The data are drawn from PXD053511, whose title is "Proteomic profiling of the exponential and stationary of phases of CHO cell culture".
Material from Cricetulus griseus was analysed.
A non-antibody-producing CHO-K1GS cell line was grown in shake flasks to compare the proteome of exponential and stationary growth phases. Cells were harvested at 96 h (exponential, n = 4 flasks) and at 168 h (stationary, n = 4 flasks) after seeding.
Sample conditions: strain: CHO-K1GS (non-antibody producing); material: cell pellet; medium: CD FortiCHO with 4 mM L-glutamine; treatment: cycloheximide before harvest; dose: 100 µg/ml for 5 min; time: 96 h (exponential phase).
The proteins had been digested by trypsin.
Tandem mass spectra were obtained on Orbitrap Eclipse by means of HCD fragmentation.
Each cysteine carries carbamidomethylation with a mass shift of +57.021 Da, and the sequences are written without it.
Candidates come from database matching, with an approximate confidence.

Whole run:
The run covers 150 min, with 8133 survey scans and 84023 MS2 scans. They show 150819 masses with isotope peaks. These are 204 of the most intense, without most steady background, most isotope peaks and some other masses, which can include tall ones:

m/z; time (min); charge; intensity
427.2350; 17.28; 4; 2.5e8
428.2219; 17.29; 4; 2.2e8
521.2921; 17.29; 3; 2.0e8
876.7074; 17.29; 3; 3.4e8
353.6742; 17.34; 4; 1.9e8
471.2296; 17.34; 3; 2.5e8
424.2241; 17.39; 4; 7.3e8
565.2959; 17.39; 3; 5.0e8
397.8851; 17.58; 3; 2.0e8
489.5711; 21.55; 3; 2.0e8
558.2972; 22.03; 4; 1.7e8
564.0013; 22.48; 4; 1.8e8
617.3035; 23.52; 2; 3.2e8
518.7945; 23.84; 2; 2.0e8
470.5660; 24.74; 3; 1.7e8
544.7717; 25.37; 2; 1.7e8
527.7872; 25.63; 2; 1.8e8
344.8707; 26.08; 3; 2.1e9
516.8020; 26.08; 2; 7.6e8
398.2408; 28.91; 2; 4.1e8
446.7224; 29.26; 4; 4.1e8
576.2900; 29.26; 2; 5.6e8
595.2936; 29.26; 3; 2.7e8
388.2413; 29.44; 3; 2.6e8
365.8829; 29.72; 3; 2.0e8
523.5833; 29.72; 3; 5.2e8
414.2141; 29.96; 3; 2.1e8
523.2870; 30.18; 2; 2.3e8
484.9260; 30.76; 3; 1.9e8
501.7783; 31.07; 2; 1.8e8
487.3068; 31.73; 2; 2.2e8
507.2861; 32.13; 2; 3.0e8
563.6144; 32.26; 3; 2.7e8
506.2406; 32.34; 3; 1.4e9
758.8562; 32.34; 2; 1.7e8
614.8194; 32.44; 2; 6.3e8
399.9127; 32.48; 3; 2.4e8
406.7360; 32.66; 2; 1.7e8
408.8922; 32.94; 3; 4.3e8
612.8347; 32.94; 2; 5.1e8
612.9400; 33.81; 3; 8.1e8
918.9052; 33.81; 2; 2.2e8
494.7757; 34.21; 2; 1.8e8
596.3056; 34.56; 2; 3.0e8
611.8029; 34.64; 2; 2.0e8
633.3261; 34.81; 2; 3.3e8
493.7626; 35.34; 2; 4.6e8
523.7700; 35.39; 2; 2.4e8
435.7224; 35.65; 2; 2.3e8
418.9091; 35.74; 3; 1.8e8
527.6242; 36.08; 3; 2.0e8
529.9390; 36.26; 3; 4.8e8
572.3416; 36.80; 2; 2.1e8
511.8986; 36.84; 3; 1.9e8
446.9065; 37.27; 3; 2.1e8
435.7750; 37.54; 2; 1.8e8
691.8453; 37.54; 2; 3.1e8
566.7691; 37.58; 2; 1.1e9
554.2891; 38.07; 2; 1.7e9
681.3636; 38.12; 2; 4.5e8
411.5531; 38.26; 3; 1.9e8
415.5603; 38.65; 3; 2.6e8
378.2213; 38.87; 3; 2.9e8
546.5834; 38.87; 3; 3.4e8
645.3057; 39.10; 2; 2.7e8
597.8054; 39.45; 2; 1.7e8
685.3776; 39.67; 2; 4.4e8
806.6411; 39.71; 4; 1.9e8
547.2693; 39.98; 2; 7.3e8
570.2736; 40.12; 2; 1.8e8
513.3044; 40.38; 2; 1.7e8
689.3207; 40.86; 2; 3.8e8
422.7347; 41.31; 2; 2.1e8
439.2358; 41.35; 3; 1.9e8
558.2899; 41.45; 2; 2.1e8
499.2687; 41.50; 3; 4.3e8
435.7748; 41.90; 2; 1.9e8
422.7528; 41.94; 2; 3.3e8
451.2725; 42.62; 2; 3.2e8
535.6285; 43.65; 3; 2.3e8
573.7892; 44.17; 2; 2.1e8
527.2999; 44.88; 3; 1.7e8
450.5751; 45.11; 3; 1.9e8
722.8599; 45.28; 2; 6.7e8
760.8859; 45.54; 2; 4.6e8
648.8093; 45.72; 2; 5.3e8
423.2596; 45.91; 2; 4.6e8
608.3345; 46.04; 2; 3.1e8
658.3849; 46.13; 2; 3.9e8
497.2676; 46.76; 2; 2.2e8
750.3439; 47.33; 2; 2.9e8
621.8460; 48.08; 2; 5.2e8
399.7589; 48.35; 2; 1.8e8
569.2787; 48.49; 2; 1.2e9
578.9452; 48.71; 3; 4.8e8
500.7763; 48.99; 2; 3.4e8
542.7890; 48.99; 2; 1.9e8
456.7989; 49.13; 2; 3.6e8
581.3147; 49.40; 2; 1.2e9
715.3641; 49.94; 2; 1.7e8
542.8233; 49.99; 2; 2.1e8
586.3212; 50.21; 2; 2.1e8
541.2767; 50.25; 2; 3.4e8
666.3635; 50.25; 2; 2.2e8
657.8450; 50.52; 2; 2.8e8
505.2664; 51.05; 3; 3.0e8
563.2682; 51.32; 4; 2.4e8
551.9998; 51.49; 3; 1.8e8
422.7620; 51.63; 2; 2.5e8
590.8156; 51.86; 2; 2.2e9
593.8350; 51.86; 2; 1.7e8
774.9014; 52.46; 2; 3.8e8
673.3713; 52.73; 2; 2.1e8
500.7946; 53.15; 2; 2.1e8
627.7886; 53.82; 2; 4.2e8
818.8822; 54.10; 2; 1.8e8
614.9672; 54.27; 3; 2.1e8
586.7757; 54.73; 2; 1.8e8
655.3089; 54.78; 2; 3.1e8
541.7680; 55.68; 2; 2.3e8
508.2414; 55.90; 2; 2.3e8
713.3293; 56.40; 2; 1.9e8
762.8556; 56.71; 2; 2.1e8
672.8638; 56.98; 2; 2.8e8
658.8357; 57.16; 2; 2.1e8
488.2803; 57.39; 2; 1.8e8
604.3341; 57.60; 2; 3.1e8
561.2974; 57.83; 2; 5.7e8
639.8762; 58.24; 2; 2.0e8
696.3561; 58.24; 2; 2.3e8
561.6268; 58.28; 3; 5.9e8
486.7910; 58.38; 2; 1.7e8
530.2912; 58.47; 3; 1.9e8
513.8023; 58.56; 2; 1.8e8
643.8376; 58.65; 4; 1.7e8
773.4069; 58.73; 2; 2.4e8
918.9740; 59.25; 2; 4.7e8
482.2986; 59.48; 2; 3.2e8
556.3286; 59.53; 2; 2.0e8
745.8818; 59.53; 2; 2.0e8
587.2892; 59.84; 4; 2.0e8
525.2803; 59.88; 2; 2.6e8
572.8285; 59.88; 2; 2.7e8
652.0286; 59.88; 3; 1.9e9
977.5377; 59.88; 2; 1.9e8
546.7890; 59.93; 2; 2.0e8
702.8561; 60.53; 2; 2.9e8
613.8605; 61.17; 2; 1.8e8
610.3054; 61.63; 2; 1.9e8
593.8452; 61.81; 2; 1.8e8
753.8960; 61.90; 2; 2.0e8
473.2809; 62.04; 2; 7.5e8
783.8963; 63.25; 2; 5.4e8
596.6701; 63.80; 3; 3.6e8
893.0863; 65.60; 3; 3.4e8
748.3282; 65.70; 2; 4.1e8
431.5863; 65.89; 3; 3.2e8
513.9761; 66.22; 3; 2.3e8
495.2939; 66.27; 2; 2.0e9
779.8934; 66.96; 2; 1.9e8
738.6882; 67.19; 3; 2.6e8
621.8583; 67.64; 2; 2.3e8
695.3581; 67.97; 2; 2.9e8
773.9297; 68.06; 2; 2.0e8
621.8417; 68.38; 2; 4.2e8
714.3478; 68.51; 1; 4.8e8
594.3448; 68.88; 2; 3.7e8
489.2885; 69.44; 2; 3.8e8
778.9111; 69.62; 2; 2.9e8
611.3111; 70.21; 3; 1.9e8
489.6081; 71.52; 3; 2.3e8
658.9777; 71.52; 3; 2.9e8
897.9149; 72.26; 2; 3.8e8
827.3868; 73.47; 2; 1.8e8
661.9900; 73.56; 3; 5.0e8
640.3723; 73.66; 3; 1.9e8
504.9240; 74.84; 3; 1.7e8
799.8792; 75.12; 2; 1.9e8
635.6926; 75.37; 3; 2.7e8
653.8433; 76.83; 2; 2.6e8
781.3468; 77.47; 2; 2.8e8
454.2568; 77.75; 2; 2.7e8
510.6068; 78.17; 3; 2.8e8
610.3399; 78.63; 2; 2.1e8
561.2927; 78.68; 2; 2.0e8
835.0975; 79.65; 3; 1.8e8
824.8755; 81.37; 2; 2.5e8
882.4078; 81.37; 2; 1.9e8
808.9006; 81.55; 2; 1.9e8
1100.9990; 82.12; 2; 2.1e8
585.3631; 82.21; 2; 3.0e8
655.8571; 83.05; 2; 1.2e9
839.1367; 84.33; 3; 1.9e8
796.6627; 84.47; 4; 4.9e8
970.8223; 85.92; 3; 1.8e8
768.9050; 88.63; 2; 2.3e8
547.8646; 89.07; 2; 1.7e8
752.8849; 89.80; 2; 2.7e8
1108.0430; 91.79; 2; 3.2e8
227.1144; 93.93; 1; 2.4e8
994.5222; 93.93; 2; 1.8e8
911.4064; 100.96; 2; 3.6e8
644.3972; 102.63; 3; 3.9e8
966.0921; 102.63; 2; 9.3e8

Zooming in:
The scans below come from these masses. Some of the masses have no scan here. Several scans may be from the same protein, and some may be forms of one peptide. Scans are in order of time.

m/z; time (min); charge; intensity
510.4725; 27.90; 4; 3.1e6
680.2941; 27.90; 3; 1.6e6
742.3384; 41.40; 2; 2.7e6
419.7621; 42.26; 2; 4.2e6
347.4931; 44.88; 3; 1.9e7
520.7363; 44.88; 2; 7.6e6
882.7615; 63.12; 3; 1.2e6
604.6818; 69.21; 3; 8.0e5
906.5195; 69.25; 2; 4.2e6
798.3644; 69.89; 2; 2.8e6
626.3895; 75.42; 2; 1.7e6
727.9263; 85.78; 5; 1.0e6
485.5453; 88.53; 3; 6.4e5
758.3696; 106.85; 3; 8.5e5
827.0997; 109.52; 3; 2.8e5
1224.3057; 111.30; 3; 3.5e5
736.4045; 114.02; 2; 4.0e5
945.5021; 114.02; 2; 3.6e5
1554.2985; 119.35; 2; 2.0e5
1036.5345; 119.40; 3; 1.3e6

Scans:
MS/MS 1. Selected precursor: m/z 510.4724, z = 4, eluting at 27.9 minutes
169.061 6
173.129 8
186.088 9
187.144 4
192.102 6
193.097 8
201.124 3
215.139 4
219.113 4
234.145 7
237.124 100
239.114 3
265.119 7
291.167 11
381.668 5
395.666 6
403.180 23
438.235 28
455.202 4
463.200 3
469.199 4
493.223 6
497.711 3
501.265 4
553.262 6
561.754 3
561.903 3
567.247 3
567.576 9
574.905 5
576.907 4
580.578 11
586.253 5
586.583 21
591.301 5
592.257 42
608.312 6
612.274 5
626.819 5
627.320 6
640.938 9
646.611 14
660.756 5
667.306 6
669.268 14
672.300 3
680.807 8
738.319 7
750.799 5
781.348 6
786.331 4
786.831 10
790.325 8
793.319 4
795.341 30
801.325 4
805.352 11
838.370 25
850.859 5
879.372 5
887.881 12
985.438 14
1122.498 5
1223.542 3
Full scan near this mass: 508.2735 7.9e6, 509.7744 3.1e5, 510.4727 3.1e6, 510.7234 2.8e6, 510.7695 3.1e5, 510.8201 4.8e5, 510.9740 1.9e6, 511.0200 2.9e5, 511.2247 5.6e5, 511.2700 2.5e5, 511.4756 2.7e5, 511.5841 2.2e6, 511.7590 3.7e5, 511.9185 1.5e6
Rank 1: TYGQNDHTHFGNNDFGSK
Posterior probability: 0.99
Source protein: Zinc transporter ZIP8-like protein (H671_1g2188, A0A061IL00)
Ions assigned: 186.088 [internal GQ]; 234.145 [y2]; 237.124 [a2]; 239.114 [internal HT]; 265.119 [b2]; 291.167 [y3]; 438.235 [y4]; 493.223 [y9²⁺]; 553.262 [y5]; 561.754 [y10²⁺]; 592.257 [y16³⁺]; 612.274 [y11²⁺]; 646.611 [y17³⁺]; 667.306 [y6]; 680.807 [y12²⁺]; 738.319 [y13²⁺]; 781.348 [y7]; 786.331 [y14-H2O²⁺]; 786.831 [y14-NH3²⁺]; 795.341 [y14²⁺]; 801.325 [b14²⁺]; 838.370 [y8]; 850.859 [y15-NH3²⁺]; 879.372 [y16-NH3²⁺]; 887.881 [y16²⁺]; 985.438 [y9]; 1122.498 [y10]; 1223.542 [y11]

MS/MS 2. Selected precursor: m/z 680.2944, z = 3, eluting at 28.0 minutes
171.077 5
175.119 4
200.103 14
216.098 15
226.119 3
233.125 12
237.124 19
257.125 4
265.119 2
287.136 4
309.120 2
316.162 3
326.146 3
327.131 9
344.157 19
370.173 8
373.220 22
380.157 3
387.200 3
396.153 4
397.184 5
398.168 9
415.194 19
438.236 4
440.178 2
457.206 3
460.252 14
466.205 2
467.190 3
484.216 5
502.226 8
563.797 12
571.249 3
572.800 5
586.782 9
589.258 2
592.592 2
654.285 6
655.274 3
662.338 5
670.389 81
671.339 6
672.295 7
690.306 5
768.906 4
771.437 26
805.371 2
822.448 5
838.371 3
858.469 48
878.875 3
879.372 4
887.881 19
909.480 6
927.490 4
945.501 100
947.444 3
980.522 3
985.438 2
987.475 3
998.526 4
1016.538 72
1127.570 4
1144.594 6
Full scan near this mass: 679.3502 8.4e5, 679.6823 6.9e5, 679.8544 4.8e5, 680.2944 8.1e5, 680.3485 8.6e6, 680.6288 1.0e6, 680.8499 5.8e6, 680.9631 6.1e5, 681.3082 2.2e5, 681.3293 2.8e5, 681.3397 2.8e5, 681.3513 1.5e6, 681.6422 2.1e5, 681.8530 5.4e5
The same neutral mass as scan 1, in a different charge state and at about the same time. The peaks in common include scan 1's b2, y4, y8, y9 and y16²⁺.
Rank 1: TYGQNDHTHFGNNDFGSK
Posterior probability: 0.60
Source protein: Zinc transporter ZIP8-like protein (H671_1g2188, A0A061IL00), if the peptide is right
Ions assigned: 237.124 [a2]; 265.119 [b2]; 438.236 [y4]; 484.216 [y9-H2O²⁺]; 672.295 [y12-NH3²⁺]; 838.371 [y8]; 878.875 [y16-H2O²⁺]; 879.372 [y16-NH3²⁺]; 887.881 [y16²⁺]; 985.438 [y9]
Another precursor seems to contribute: SGAQASSTPLSPTR, charge 2, m/z 680.35; its peaks: 175.119 [y1]; 216.098 [b3]; 344.157 [b4]; 373.220 [y3]; 415.194 [b5]; 460.252 [y4]; 502.226 [b6]; 589.258 [b7]; 670.389 [y6]; 690.306 [b8]; 771.437 [y7]; 858.469 [y8]; 945.501 [y9]; 987.475 [b11]; 1016.538 [y10]; 1144.594 [y11]

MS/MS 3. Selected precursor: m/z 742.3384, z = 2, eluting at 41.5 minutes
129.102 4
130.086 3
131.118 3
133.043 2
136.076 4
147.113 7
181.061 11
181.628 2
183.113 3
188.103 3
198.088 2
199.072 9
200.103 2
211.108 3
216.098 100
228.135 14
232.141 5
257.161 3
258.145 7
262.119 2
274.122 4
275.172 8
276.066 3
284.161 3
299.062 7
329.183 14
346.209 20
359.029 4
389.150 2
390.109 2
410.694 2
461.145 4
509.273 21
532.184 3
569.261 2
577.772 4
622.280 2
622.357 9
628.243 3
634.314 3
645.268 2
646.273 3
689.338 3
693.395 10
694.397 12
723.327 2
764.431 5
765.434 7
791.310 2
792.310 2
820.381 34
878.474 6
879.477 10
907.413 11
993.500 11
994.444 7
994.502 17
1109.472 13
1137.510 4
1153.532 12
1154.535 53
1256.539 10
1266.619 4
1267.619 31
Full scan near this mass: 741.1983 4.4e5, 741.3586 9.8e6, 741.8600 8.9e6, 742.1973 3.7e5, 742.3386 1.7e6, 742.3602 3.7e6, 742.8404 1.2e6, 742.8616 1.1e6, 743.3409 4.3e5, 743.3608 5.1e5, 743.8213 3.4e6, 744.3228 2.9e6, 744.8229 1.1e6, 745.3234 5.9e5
Rank 1: LNFDSSPTSSTDGR
Posterior probability: 0.99
Source protein: CDC42 effector protein 1 (Cdc42ep1, A0A3L7I2A7)
Ions assigned: 211.108 [b2-NH3]; 228.135 [b2]; 232.141 [y2]; 410.694 [y8²⁺]; 622.280 [y6]; 723.327 [y7]; 820.381 [y8]; 907.413 [y9]; 994.444 [y10]; 1109.472 [y11]; 1137.510 [b11]; 1256.539 [y12]
Another precursor seems to contribute: SQICDNAALYAQK, charge 2, m/z 741.36; its peaks: 147.113 [y1]; 216.098 [b2]; 275.172 [y2]; 329.183 [b3]; 346.209 [y3]; 509.273 [y4]; 622.357 [y5]; 693.395 [y6]; 764.431 [y7]; 878.474 [y8]; 993.500 [y9]; 1153.532 [y10]; 1266.619 [y11]

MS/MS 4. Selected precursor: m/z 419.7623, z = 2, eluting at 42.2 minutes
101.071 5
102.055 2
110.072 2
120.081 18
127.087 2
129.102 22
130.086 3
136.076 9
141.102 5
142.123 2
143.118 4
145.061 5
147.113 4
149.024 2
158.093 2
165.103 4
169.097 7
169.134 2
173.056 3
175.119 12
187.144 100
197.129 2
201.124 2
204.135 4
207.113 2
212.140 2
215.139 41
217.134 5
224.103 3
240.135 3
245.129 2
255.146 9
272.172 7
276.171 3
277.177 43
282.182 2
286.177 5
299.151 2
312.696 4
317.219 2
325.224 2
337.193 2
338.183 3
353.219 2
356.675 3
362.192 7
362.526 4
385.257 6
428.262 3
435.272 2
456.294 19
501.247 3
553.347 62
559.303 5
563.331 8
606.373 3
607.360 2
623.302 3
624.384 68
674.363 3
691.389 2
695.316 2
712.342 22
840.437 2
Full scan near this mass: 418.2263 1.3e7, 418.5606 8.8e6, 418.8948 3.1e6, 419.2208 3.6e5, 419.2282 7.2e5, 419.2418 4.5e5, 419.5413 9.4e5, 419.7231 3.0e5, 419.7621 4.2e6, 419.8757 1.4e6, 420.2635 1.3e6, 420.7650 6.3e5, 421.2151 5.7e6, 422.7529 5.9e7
Rank 1: TIAPALPR
Posterior probability: 0.99
Source protein: Endoplasmic reticulum junction formation protein lunapark (I79_004137, G3H1V2)
Ions assigned: 141.102 [internal AP-CO]; 158.093 [y1-NH3]; 169.097 [internal AP]; 175.119 [y1]; 187.144 [a2]; 197.129 [b2-H2O]; 215.139 [b2]; 240.135 [internal APA]; 255.146 [y2-NH3]; 272.172 [y2]; 277.177 [y5²⁺]; 282.182 [internal IAP]; 286.177 [b3]; 312.696 [y6²⁺]; 353.219 [internal IAPA]; 385.257 [y3]; 456.294 [y4]; 553.347 [y5]; 607.360 [y6-NH3]; 624.384 [y6]

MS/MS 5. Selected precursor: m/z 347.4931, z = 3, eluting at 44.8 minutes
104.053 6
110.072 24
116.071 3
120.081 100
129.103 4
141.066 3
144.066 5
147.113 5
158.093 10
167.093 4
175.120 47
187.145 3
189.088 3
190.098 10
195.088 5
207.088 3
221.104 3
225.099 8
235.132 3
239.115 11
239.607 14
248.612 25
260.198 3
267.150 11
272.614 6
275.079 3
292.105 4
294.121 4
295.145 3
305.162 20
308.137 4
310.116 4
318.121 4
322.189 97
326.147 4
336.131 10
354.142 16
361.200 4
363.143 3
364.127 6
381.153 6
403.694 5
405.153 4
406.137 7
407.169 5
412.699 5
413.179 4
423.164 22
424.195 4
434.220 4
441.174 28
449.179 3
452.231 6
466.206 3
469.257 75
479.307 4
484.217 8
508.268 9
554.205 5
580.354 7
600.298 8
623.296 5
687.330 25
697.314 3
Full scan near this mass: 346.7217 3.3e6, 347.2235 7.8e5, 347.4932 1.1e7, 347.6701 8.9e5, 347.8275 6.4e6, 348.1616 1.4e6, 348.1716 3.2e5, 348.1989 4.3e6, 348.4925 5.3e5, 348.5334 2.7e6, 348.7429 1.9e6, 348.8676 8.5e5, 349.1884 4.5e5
Rank 1: DTHSMFFR
Posterior probability: 0.99
Source protein: Dolichyl-diphosphooligosaccharide--protein glycosyltransferase 48 kDa subunit (Ddost, G3H9T1)
Ions assigned: 104.053 [imm M]; 110.072 [imm H]; 120.081 [imm F]; 158.093 [y1-NH3]; 175.120 [y1]; 189.088 [a2]; 207.088 [internal HS-H2O]; 221.104 [internal TH-H2O]; 225.099 [internal HS]; 235.132 [y3²⁺]; 239.115 [internal TH]; 267.150 [internal FF-CO]; 295.145 [internal FF]; 305.162 [y2-NH3]; 322.189 [y2]; 326.147 [a3]; 336.131 [b3-H2O]; 354.142 [b3]; 403.694 [y6-H2O²⁺]; 412.699 [y6²⁺]; 413.179 [a4]; 423.164 [b4-H2O]; 441.174 [b4]; 452.231 [y3-NH3]; 469.257 [y3]; 554.205 [b5-H2O]; 600.298 [y4]; 687.330 [y5]

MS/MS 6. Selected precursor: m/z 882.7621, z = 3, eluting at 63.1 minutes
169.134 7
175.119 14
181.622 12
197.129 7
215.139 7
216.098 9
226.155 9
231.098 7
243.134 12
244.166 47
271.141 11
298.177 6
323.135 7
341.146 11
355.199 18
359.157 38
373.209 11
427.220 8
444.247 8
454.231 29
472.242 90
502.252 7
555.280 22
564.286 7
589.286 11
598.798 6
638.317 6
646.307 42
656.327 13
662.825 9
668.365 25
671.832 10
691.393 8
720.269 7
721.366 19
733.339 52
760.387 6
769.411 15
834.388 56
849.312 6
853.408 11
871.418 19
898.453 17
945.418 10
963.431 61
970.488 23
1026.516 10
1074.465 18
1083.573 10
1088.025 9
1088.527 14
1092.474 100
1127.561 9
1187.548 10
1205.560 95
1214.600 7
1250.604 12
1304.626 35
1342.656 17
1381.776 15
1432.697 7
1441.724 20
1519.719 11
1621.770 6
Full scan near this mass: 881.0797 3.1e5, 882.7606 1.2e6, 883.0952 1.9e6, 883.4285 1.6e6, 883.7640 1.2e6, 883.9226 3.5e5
Rank 1: DDKIPVTEQTSQVIEETSGSEEPK
Posterior probability: 0.99
Source protein: Endoplasmic reticulum junction formation protein lunapark (I79_004137, G3H1V2)
Ions assigned: 169.134 [internal PV-CO]; 197.129 [internal PV]; 215.139 [internal IE-CO]; 216.098 [internal SQ]; 226.155 [y2-H2O]; 231.098 [internal TE]; 243.134 [internal IE]; 244.166 [y2]; 298.177 [internal PVT]; 341.146 [b3-H2O]; 355.199 [y3-H2O]; 359.157 [b3]; 373.209 [y3]; 427.220 [internal PVTE]; 444.247 [a4]; 454.231 [b4-H2O]; 472.242 [b4]; 502.252 [y4]; 555.280 [b10-H2O²⁺]; 564.286 [b10²⁺]; 589.286 [y5]; 598.798 [b11-H2O²⁺]; 646.307 [y6]; 656.327 [internal PVTEQT]; 662.825 [b12-H2O²⁺]; 668.365 [b6]; 671.832 [b12²⁺]; 721.366 [b13²⁺]; 733.339 [y7]; 769.411 [b7]; 834.388 [y8]; 898.453 [b8]; 945.418 [y9-H2O]; 963.431 [y9]; 1026.516 [b9]; 1074.465 [y10-H2O]; 1088.025 [y20²⁺]; 1088.527 [y20²⁺ M+1]; 1092.474 [y10]; 1127.561 [b10]; 1187.548 [y11-H2O]; 1205.560 [y11]; 1214.600 [b11]; 1304.626 [y12]; 1342.656 [b12]; 1432.697 [y13]; 1441.724 [b13]; 1519.719 [y14]

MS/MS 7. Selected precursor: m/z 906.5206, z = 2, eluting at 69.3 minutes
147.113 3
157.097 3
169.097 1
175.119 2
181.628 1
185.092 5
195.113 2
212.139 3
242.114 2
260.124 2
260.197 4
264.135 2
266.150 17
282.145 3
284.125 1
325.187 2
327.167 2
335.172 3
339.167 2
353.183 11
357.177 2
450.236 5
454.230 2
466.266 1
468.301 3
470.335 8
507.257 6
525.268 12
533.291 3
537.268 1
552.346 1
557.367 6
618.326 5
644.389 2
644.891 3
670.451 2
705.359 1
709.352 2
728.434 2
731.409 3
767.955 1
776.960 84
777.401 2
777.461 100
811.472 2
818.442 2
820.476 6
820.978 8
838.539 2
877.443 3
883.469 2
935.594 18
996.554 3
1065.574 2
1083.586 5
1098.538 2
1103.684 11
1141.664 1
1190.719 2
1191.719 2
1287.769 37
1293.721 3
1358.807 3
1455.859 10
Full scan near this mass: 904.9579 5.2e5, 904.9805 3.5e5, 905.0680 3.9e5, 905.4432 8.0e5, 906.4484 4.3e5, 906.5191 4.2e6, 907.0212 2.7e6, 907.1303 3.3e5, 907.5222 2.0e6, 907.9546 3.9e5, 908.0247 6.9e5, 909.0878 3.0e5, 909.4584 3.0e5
Rank 1: TASPPAPSPAPPAISPIIK
Posterior probability: 0.99
Source protein: CDC42 effector protein 1 (Cdc42ep1, A0A3L7I2A7)
Ions assigned: 147.113 [y1]; 157.097 [internal SP-CO]; 169.097 [internal PA]; 185.092 [internal SP]; 195.113 [internal PP]; 242.114 [b3-H2O]; 260.124 [b3]; 260.197 [y2]; 264.135 [internal SPP-H2O]; 266.150 [internal PPA]; 282.145 [internal SPP]; 339.167 [b4-H2O]; 353.183 [internal ASPP]; 357.177 [b4]; 450.236 [internal PPAPS]; 454.230 [b5]; 466.266 [internal PPAIS]; 468.301 [y9²⁺]; 470.335 [y4]; 507.257 [b6-H2O]; 525.268 [b6]; 552.346 [y11²⁺]; 557.367 [y5]; 644.389 [y13²⁺]; 644.891 [y13²⁺ M+1]; 670.451 [y6]; 709.352 [b8]; 728.434 [y15²⁺]; 767.955 [y16-H2O²⁺]; 776.960 [y16²⁺]; 777.461 [y16²⁺ M+1]; 811.472 [y17-H2O²⁺]; 820.476 [y17²⁺]; 820.978 [y17²⁺ M+1]; 838.539 [y8]; 877.443 [b10]; 935.594 [y9]; 1103.684 [y11]; 1190.719 [y12]; 1191.719 [y12 M+1]; 1287.769 [y13]; 1358.807 [y14]; 1455.859 [y15]

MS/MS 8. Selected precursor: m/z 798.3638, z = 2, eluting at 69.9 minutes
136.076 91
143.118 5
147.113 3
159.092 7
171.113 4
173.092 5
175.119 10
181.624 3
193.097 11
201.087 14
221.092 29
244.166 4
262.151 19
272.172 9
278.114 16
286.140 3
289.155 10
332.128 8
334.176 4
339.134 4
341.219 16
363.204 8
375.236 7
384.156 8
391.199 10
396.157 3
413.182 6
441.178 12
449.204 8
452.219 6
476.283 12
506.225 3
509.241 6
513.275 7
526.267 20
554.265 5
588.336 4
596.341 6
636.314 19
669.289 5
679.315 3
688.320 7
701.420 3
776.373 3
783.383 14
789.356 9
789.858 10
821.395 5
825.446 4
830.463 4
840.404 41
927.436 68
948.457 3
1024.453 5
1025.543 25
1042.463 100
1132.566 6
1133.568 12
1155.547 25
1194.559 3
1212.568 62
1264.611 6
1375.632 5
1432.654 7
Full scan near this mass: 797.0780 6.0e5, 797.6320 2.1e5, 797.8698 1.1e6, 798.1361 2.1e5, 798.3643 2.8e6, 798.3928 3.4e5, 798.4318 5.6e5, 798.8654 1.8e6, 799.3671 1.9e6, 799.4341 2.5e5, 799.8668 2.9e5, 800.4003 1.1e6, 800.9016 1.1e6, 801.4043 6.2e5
Rank 1: YGYGLDSGFCTISR
Posterior probability: 0.99
Source protein: CDC42 effector protein 1 (Cdc42ep1, A0A3L7I2A7)
Ions assigned: 136.076 [imm Y]; 143.118 [internal GL-CO]; 171.113 [internal GL]; 175.119 [y1]; 193.097 [a2]; 221.092 [b2]; 262.151 [y2]; 278.114 [internal GYG]; 286.140 [internal GLD]; 334.176 [internal YGL]; 375.236 [y3]; 384.156 [b3]; 391.199 [internal GYGL]; 413.182 [a4]; 441.178 [b4]; 449.204 [internal YGLD]; 476.283 [y4]; 526.267 [a5]; 554.265 [b5]; 636.314 [y5]; 669.289 [b6]; 679.315 [y12-H2O²⁺]; 688.320 [y12²⁺]; 783.383 [y6]; 789.356 [prec-H2O²⁺]; 789.858 [prec-H2O²⁺ M+1]; 840.404 [y7]; 927.436 [y8]; 1024.453 [y9-H2O]; 1042.463 [y9]; 1155.547 [y10]; 1194.559 [y11-H2O]; 1212.568 [y11]; 1375.632 [y12]; 1432.654 [y13]

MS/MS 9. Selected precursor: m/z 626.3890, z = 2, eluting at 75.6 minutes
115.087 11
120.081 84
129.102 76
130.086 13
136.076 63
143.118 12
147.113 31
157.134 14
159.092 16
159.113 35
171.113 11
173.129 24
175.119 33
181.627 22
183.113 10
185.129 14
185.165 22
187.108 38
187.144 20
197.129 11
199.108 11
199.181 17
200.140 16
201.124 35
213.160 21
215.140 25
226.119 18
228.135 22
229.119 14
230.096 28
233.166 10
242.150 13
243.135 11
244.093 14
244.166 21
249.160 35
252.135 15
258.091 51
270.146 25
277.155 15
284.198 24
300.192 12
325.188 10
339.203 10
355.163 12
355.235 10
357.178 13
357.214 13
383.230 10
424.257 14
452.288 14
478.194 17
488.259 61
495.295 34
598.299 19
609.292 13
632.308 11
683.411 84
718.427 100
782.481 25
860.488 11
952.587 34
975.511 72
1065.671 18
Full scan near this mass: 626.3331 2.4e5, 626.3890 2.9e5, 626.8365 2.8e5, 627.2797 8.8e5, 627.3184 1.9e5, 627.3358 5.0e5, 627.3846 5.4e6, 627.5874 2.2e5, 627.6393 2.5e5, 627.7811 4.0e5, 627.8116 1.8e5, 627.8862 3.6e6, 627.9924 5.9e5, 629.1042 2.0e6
Rank 1: SVLGLVPQTLPK
Posterior probability: 0.99
Source protein: Zinc finger protein 687 (H671_1g1429, A0A2Z6M2Z2)
Ions assigned: 129.102 [y1-H2O]; 130.086 [y1-NH3]; 147.113 [y1]; 159.113 [a2]; 187.108 [b2]; 244.166 [y2]; 284.198 [internal LGL]; 300.192 [b3]; 325.188 [internal VPQ]; 339.203 [b4-H2O]; 357.214 [b4]; 383.230 [y7-NH3²⁺]; 452.288 [b5-H2O]; 683.411 [y6]; 782.481 [y7]; 952.587 [y9]; 1065.671 [y10]

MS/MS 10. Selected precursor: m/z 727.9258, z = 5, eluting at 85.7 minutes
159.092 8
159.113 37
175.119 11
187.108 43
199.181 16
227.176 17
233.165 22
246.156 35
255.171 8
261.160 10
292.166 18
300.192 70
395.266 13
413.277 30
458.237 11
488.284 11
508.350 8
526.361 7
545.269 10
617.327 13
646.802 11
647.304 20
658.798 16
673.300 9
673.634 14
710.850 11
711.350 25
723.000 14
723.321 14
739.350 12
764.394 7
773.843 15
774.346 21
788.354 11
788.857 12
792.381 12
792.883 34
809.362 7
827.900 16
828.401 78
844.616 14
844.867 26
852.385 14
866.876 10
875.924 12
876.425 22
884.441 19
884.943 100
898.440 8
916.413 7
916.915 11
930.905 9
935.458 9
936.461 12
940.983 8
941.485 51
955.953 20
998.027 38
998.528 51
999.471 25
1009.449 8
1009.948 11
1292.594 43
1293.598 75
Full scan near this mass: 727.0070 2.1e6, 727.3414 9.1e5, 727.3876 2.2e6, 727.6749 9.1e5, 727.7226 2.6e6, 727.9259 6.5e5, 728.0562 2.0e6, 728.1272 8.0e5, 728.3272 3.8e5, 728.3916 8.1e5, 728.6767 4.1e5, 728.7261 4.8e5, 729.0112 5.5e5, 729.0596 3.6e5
Rank 1: not identified
A peptide near this m/z would explain some peaks: SVLLLAYKPMEGNFEEIAR, charge 3, m/z 727.39; its peaks: 175.119 [y1]; 187.108 [b2]; 246.156 [y2]; 300.192 [b3]; 413.277 [b4]; 488.284 [y4]; 526.361 [b5]; 617.327 [y5]; 764.394 [y6]; 935.458 [y8]; 1292.594 [y11]

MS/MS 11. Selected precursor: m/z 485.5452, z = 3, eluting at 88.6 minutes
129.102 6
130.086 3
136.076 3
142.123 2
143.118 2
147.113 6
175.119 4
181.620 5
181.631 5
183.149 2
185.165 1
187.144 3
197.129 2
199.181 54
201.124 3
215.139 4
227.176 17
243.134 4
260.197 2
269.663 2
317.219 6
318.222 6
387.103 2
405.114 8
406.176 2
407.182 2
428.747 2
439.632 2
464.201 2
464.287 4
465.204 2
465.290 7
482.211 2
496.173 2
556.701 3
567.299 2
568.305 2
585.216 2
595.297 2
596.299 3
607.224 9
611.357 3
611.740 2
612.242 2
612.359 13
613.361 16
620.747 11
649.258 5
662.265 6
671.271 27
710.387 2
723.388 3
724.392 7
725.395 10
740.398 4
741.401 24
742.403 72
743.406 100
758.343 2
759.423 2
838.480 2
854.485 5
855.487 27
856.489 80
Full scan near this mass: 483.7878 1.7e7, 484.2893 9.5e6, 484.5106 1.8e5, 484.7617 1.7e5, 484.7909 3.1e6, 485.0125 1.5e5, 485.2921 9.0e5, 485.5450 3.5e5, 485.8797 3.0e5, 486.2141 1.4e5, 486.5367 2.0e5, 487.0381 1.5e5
Rank 1: ITAEEMYDIFGK and a calcium ion in place of two protons (+37.947 Da), position not fixed by the fragments
Posterior probability: 0.40
Source protein: Splicing factor 3B subunit 6 (Sf3b6, G3GZP1), if the peptide is right
Ions assigned: 129.102 [y1-H2O]; 130.086 [y1-NH3]; 136.076 [imm Y]; 147.113 [y1]; 187.144 [a2]; 197.129 [b2-H2O]; 215.139 [b2]; 464.287 [y4]; 611.740 [y10-H2O²⁺]; 612.242 [y10-H2O²⁺ M+1]; 620.747 [y10²⁺]; 662.265 [y11-H2O²⁺]; 671.271 [y11²⁺]

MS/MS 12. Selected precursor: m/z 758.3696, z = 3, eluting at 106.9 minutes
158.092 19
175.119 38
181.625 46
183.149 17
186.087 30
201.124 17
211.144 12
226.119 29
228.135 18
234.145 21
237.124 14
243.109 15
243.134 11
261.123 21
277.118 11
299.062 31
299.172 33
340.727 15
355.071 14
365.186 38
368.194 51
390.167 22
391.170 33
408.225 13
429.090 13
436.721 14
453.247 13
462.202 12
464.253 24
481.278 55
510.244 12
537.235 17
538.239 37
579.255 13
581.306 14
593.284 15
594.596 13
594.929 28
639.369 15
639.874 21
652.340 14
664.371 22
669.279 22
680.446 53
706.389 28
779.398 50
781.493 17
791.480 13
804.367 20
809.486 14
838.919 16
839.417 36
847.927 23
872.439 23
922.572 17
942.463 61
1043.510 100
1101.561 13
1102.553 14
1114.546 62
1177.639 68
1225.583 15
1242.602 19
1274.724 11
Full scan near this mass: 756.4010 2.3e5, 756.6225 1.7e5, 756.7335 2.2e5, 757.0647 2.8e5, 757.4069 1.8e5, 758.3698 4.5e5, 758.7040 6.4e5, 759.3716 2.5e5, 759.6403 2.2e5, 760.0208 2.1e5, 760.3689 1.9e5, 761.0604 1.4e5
Rank 1: NAIS[Phospho]LPQLNQATYDSLVMSK
Posterior probability: 0.99
Source protein: CDC42 effector protein 1 (Cdc42ep1, A0A3L7I2A7)
Ions assigned: 158.092 [a2]; 183.149 [internal LP-CO]; 186.087 [b2]; 201.124 [internal SL]; 211.144 [internal LP]; 226.119 [internal PQ]; 228.135 [internal LN]; 234.145 [y2]; 243.109 [internal NQ]; 299.172 [b3]; 365.186 [y3]; 368.194 [b4-H3PO4]; 453.247 [internal PQLN]; 464.253 [y4]; 481.278 [b5-H3PO4]; 579.255 [b5]; 581.306 [internal PQLNQ]; 652.340 [internal PQLNQA]; 664.371 [y6]; 706.389 [b7-H3PO4]; 779.398 [y7]; 804.367 [b7]; 838.919 [y15-H2O²⁺]; 839.417 [y15-NH3²⁺]; 847.927 [y15²⁺]; 942.463 [y8]; 1043.510 [y9]; 1114.546 [y10]; 1225.583 [y11-NH3]; 1242.602 [y11]

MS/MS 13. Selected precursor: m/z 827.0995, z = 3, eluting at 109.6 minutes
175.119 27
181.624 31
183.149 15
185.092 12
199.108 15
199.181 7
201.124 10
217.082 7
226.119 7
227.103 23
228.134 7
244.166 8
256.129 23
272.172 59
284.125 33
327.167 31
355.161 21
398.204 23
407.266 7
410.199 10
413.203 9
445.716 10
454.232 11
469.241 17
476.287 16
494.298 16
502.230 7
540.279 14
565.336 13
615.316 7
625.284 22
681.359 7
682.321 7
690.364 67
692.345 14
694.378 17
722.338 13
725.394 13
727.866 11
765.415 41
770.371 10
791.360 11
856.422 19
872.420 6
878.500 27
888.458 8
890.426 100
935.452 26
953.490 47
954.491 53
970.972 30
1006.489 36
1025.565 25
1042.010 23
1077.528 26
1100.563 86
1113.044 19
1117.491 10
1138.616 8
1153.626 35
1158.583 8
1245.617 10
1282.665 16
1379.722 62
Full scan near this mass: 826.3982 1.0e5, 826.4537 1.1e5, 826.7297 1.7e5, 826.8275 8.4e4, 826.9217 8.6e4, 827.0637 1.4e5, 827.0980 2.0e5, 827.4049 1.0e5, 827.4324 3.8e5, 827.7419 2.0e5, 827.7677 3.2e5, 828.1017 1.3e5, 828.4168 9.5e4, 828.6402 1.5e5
Rank 1: VPSEPDPPAPLPEGAFLAEASFLK
Posterior probability: 0.98
Source protein: Zinc finger protein 687 (H671_1g1429, A0A2Z6M2Z2)
Ions assigned: 185.092 [internal PS]; 199.108 [internal EP-CO]; 217.082 [internal SE]; 227.103 [internal EP]; 284.125 [internal PEG]; 355.161 [internal PEGA]; 407.266 [y3]; 413.203 [b4]; 476.287 [y4-H2O]; 494.298 [y4]; 502.230 [internal PEGAF]; 565.336 [y5]; 615.316 [internal PEGAFL]; 625.284 [b6]; 681.359 [y13-H2O²⁺]; 690.364 [y13²⁺]; 694.378 [y6]; 722.338 [b7]; 765.415 [y7]; 872.420 [b9-H2O]; 878.500 [y8]; 890.426 [b9]; 1025.565 [y9]; 1100.563 [b11]; 1153.626 [y11]; 1282.665 [y12]; 1379.722 [y13]

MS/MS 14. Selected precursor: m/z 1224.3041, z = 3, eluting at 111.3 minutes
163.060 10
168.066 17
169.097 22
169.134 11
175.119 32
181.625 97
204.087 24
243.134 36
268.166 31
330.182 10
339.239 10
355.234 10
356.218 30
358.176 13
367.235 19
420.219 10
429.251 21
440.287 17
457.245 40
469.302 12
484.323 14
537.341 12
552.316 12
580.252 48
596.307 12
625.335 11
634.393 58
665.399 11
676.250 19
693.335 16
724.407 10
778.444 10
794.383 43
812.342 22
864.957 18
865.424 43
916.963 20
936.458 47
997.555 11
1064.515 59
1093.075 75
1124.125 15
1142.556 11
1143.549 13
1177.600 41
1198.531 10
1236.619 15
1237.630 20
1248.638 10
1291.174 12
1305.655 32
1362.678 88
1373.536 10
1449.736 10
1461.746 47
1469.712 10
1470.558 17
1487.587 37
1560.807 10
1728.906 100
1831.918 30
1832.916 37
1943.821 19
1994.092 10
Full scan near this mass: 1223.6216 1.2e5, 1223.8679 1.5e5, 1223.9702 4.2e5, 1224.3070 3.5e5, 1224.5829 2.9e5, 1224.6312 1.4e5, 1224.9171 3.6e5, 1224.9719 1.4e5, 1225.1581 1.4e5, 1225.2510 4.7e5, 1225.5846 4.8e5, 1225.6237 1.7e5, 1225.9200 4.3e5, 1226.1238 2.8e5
Rank 1: no confident match
A peptide near this m/z would explain some peaks: GSQWGCPDNELENPPYVPAVVGGALQAATICASSR, charge 3, m/z 1224.58; its peaks: 175.119 [y1]; 420.219 [y4]; 580.252 [y5]; 676.250 [b6]; 693.335 [y6]; 794.383 [y7]; 865.424 [y8]; 936.458 [y9]; 1064.515 [y10]; 1177.600 [y11]; 1248.638 [y12]; 1305.655 [y13]; 1362.678 [y14]; 1373.536 [b12]; 1461.746 [y15]; 1487.587 [b13]; 1560.807 [y16]; 1728.906 [y18]; 1943.821 [b17]

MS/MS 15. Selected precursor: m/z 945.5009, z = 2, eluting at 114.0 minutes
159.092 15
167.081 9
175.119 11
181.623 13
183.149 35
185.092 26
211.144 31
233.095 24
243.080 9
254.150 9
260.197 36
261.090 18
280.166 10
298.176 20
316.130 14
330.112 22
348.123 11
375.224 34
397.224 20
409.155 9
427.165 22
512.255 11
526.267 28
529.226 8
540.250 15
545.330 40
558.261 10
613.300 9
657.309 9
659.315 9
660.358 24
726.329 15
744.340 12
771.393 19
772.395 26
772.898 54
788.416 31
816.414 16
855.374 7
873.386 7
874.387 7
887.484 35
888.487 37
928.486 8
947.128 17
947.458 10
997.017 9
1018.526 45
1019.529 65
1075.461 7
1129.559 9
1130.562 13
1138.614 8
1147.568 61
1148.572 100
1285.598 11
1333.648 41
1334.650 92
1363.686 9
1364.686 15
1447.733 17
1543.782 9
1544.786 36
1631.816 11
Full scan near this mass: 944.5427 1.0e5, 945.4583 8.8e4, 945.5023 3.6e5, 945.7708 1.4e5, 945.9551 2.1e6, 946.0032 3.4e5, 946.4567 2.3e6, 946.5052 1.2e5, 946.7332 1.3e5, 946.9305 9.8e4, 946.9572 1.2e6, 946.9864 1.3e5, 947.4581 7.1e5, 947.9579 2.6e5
Rank 1: none found
A peptide near this m/z would explain some peaks: EMSPLWEMVQDGIDLK, charge 2, m/z 945.96; its peaks: 260.197 [y2]; 261.090 [b2]; 348.123 [b3]; 375.224 [y3]; 545.330 [y5]; 558.261 [b5]; 660.358 [y6]; 744.340 [b6]; 788.416 [y7]; 873.386 [b7]; 887.484 [y8]; 1018.526 [y9]; 1147.568 [y10]; 1333.648 [y11]; 1543.782 [y13]

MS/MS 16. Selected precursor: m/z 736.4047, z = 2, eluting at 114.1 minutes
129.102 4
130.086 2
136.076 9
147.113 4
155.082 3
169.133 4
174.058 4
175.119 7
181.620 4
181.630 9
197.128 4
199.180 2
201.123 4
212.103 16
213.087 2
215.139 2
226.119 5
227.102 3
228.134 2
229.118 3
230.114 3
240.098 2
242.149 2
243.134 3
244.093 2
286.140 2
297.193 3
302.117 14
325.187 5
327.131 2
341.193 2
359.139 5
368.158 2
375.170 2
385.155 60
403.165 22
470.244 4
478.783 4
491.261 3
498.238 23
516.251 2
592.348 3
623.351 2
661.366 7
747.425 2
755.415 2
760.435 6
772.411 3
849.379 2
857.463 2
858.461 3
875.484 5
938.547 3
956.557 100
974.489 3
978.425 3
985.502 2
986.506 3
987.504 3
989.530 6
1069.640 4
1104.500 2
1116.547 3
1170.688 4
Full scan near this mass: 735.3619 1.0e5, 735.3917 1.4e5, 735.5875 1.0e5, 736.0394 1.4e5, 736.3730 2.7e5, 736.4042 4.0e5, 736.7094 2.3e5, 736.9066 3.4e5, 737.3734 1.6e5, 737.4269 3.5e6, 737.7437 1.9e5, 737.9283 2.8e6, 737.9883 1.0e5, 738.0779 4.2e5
Rank 1: [Acetyl]-MQTIPVVGLGTWK
Posterior probability: 0.99
Source protein: 1,5-anhydro-D-fructose reductase (Akr1e2, G3GR83)
Ions assigned: 129.102 [y1-H2O]; 130.086 [y1-NH3]; 147.113 [y1]; 169.133 [internal PV-CO]; 174.058 [b1]; 197.128 [internal PV]; 212.103 [internal QT-H2O]; 215.139 [internal TI]; 228.134 [internal GLG]; 230.114 [internal QT]; 302.117 [b2]; 375.170 [a3]; 385.155 [b3-H2O]; 403.165 [b3]; 478.783 [y9²⁺]; 491.261 [y4]; 498.238 [b4-H2O]; 516.251 [b4]; 661.366 [y6]; 760.435 [y7]; 938.547 [y9-H2O]; 956.557 [y9]; 1069.640 [y10]; 1170.688 [y11]

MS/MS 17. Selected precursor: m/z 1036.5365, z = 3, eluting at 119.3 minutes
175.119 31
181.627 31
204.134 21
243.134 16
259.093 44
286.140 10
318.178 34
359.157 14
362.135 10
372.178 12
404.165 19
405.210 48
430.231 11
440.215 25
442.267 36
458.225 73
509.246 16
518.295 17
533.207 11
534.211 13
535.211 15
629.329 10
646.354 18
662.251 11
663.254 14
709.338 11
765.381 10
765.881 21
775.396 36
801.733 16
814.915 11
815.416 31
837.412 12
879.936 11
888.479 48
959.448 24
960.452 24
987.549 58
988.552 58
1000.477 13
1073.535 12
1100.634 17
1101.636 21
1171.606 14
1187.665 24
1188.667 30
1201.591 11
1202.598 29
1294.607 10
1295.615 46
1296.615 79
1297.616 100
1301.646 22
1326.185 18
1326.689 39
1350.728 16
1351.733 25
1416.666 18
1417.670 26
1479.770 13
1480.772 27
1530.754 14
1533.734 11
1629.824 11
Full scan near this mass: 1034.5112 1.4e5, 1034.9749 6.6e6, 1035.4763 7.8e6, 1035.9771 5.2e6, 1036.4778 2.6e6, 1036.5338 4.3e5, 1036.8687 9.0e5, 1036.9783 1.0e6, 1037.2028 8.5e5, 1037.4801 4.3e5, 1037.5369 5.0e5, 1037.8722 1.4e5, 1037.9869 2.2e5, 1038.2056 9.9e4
Rank 1: VGETAPPNAYTVTDLVEYSIVIEQLSNGK
Posterior probability: 0.99
Source protein: Dolichyl-diphosphooligosaccharide--protein glycosyltransferase 48 kDa subunit (Ddost, G3H9T1)
Ions assigned: 204.134 [y2]; 286.140 [b3]; 318.178 [y3]; 359.157 [internal GETA]; 405.210 [y4]; 430.231 [a5]; 440.215 [b5-H2O]; 458.225 [b5]; 518.295 [y5]; 629.329 [y6-NH3]; 646.354 [y6]; 775.396 [y7]; 837.412 [b9]; 888.479 [y8]; 987.549 [y9]; 988.552 [y9 M+1]; 1000.477 [b10]; 1100.634 [y10]; 1101.636 [y10 M+1]; 1171.606 [y21²⁺]; 1187.665 [y11]; 1188.667 [y11 M+1]; 1301.646 [b13]; 1350.728 [y12]; 1351.733 [y12 M+1]; 1416.666 [b14]; 1417.670 [b14 M+1]; 1479.770 [y13]

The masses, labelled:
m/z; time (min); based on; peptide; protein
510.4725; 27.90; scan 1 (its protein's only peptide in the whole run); TYGQNDHTHFGNNDFGSK; Zinc transporter ZIP8-like protein (A0A061IL00) (rests on one peptide)
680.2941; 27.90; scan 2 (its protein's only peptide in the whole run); TYGQNDHTHFGNNDFGSK (uncertain); Zinc transporter ZIP8-like protein (A0A061IL00), if the peptide is right (rests on one peptide)
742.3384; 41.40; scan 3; LNFDSSPTSSTDGR; Cdc42ep1
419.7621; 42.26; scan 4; TIAPALPR; Endoplasmic reticulum junction formation protein lunapark (G3H1V2)
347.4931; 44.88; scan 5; DTHSMFFR; Ddost
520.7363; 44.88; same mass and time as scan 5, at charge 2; DTHSMFFR; Ddost
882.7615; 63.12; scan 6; DDKIPVTEQTSQVIEETSGSEEPK; Endoplasmic reticulum junction formation protein lunapark (G3H1V2)
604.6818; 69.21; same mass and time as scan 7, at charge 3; TASPPAPSPAPPAISPIIK; Cdc42ep1
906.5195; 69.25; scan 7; TASPPAPSPAPPAISPIIK; Cdc42ep1
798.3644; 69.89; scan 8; YGYGLDSGFCTISR; Cdc42ep1
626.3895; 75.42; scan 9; SVLGLVPQTLPK; Zinc finger protein 687 (A0A2Z6M2Z2)
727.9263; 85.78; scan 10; unlabelled; -
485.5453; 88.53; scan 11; ITAEEMYDIFGK with a calcium ion in place of two protons (+37.947 Da) (unlocalised) (only a guess); Sf3b6, if the peptide is right
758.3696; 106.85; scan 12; NAIS[Phospho]LPQLNQATYDSLVMSK; Cdc42ep1
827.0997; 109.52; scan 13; VPSEPDPPAPLPEGAFLAEASFLK; Zinc finger protein 687 (A0A2Z6M2Z2)
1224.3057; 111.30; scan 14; unlabelled; -
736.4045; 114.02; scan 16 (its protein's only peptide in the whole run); [Acetyl]-MQTIPVVGLGTWK; Akr1e2 (rests on one peptide)
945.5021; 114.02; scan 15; unlabelled; -
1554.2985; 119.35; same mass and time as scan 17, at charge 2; VGETAPPNAYTVTDLVEYSIVIEQLSNGK; Ddost
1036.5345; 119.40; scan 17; VGETAPPNAYTVTDLVEYSIVIEQLSNGK; Ddost

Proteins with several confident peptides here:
- Scans 3, 7, 8 and 12: 4 peptides of CDC42 effector protein 1 (Cdc42ep1, A0A3L7I2A7). These scans cover residues 99-165 of its 394 residues.
- Scans 4 and 6: 2 peptides of Endoplasmic reticulum junction formation protein lunapark (I79_004137, G3H1V2). These scans cover residues 136-143 and 288-311 of its 350 residues.
- Scans 5 and 17: 2 peptides of Dolichyl-diphosphooligosaccharide--protein glycosyltransferase 48 kDa subunit (Ddost, G3H9T1). These scans cover residues 43-50 and 301-329 of its 441 residues.
- Scans 9 and 13: 2 peptides of Zinc finger protein 687 (H671_1g1429, A0A2Z6M2Z2). These scans cover residues 379-402 and 470-481 of its 1268 residues.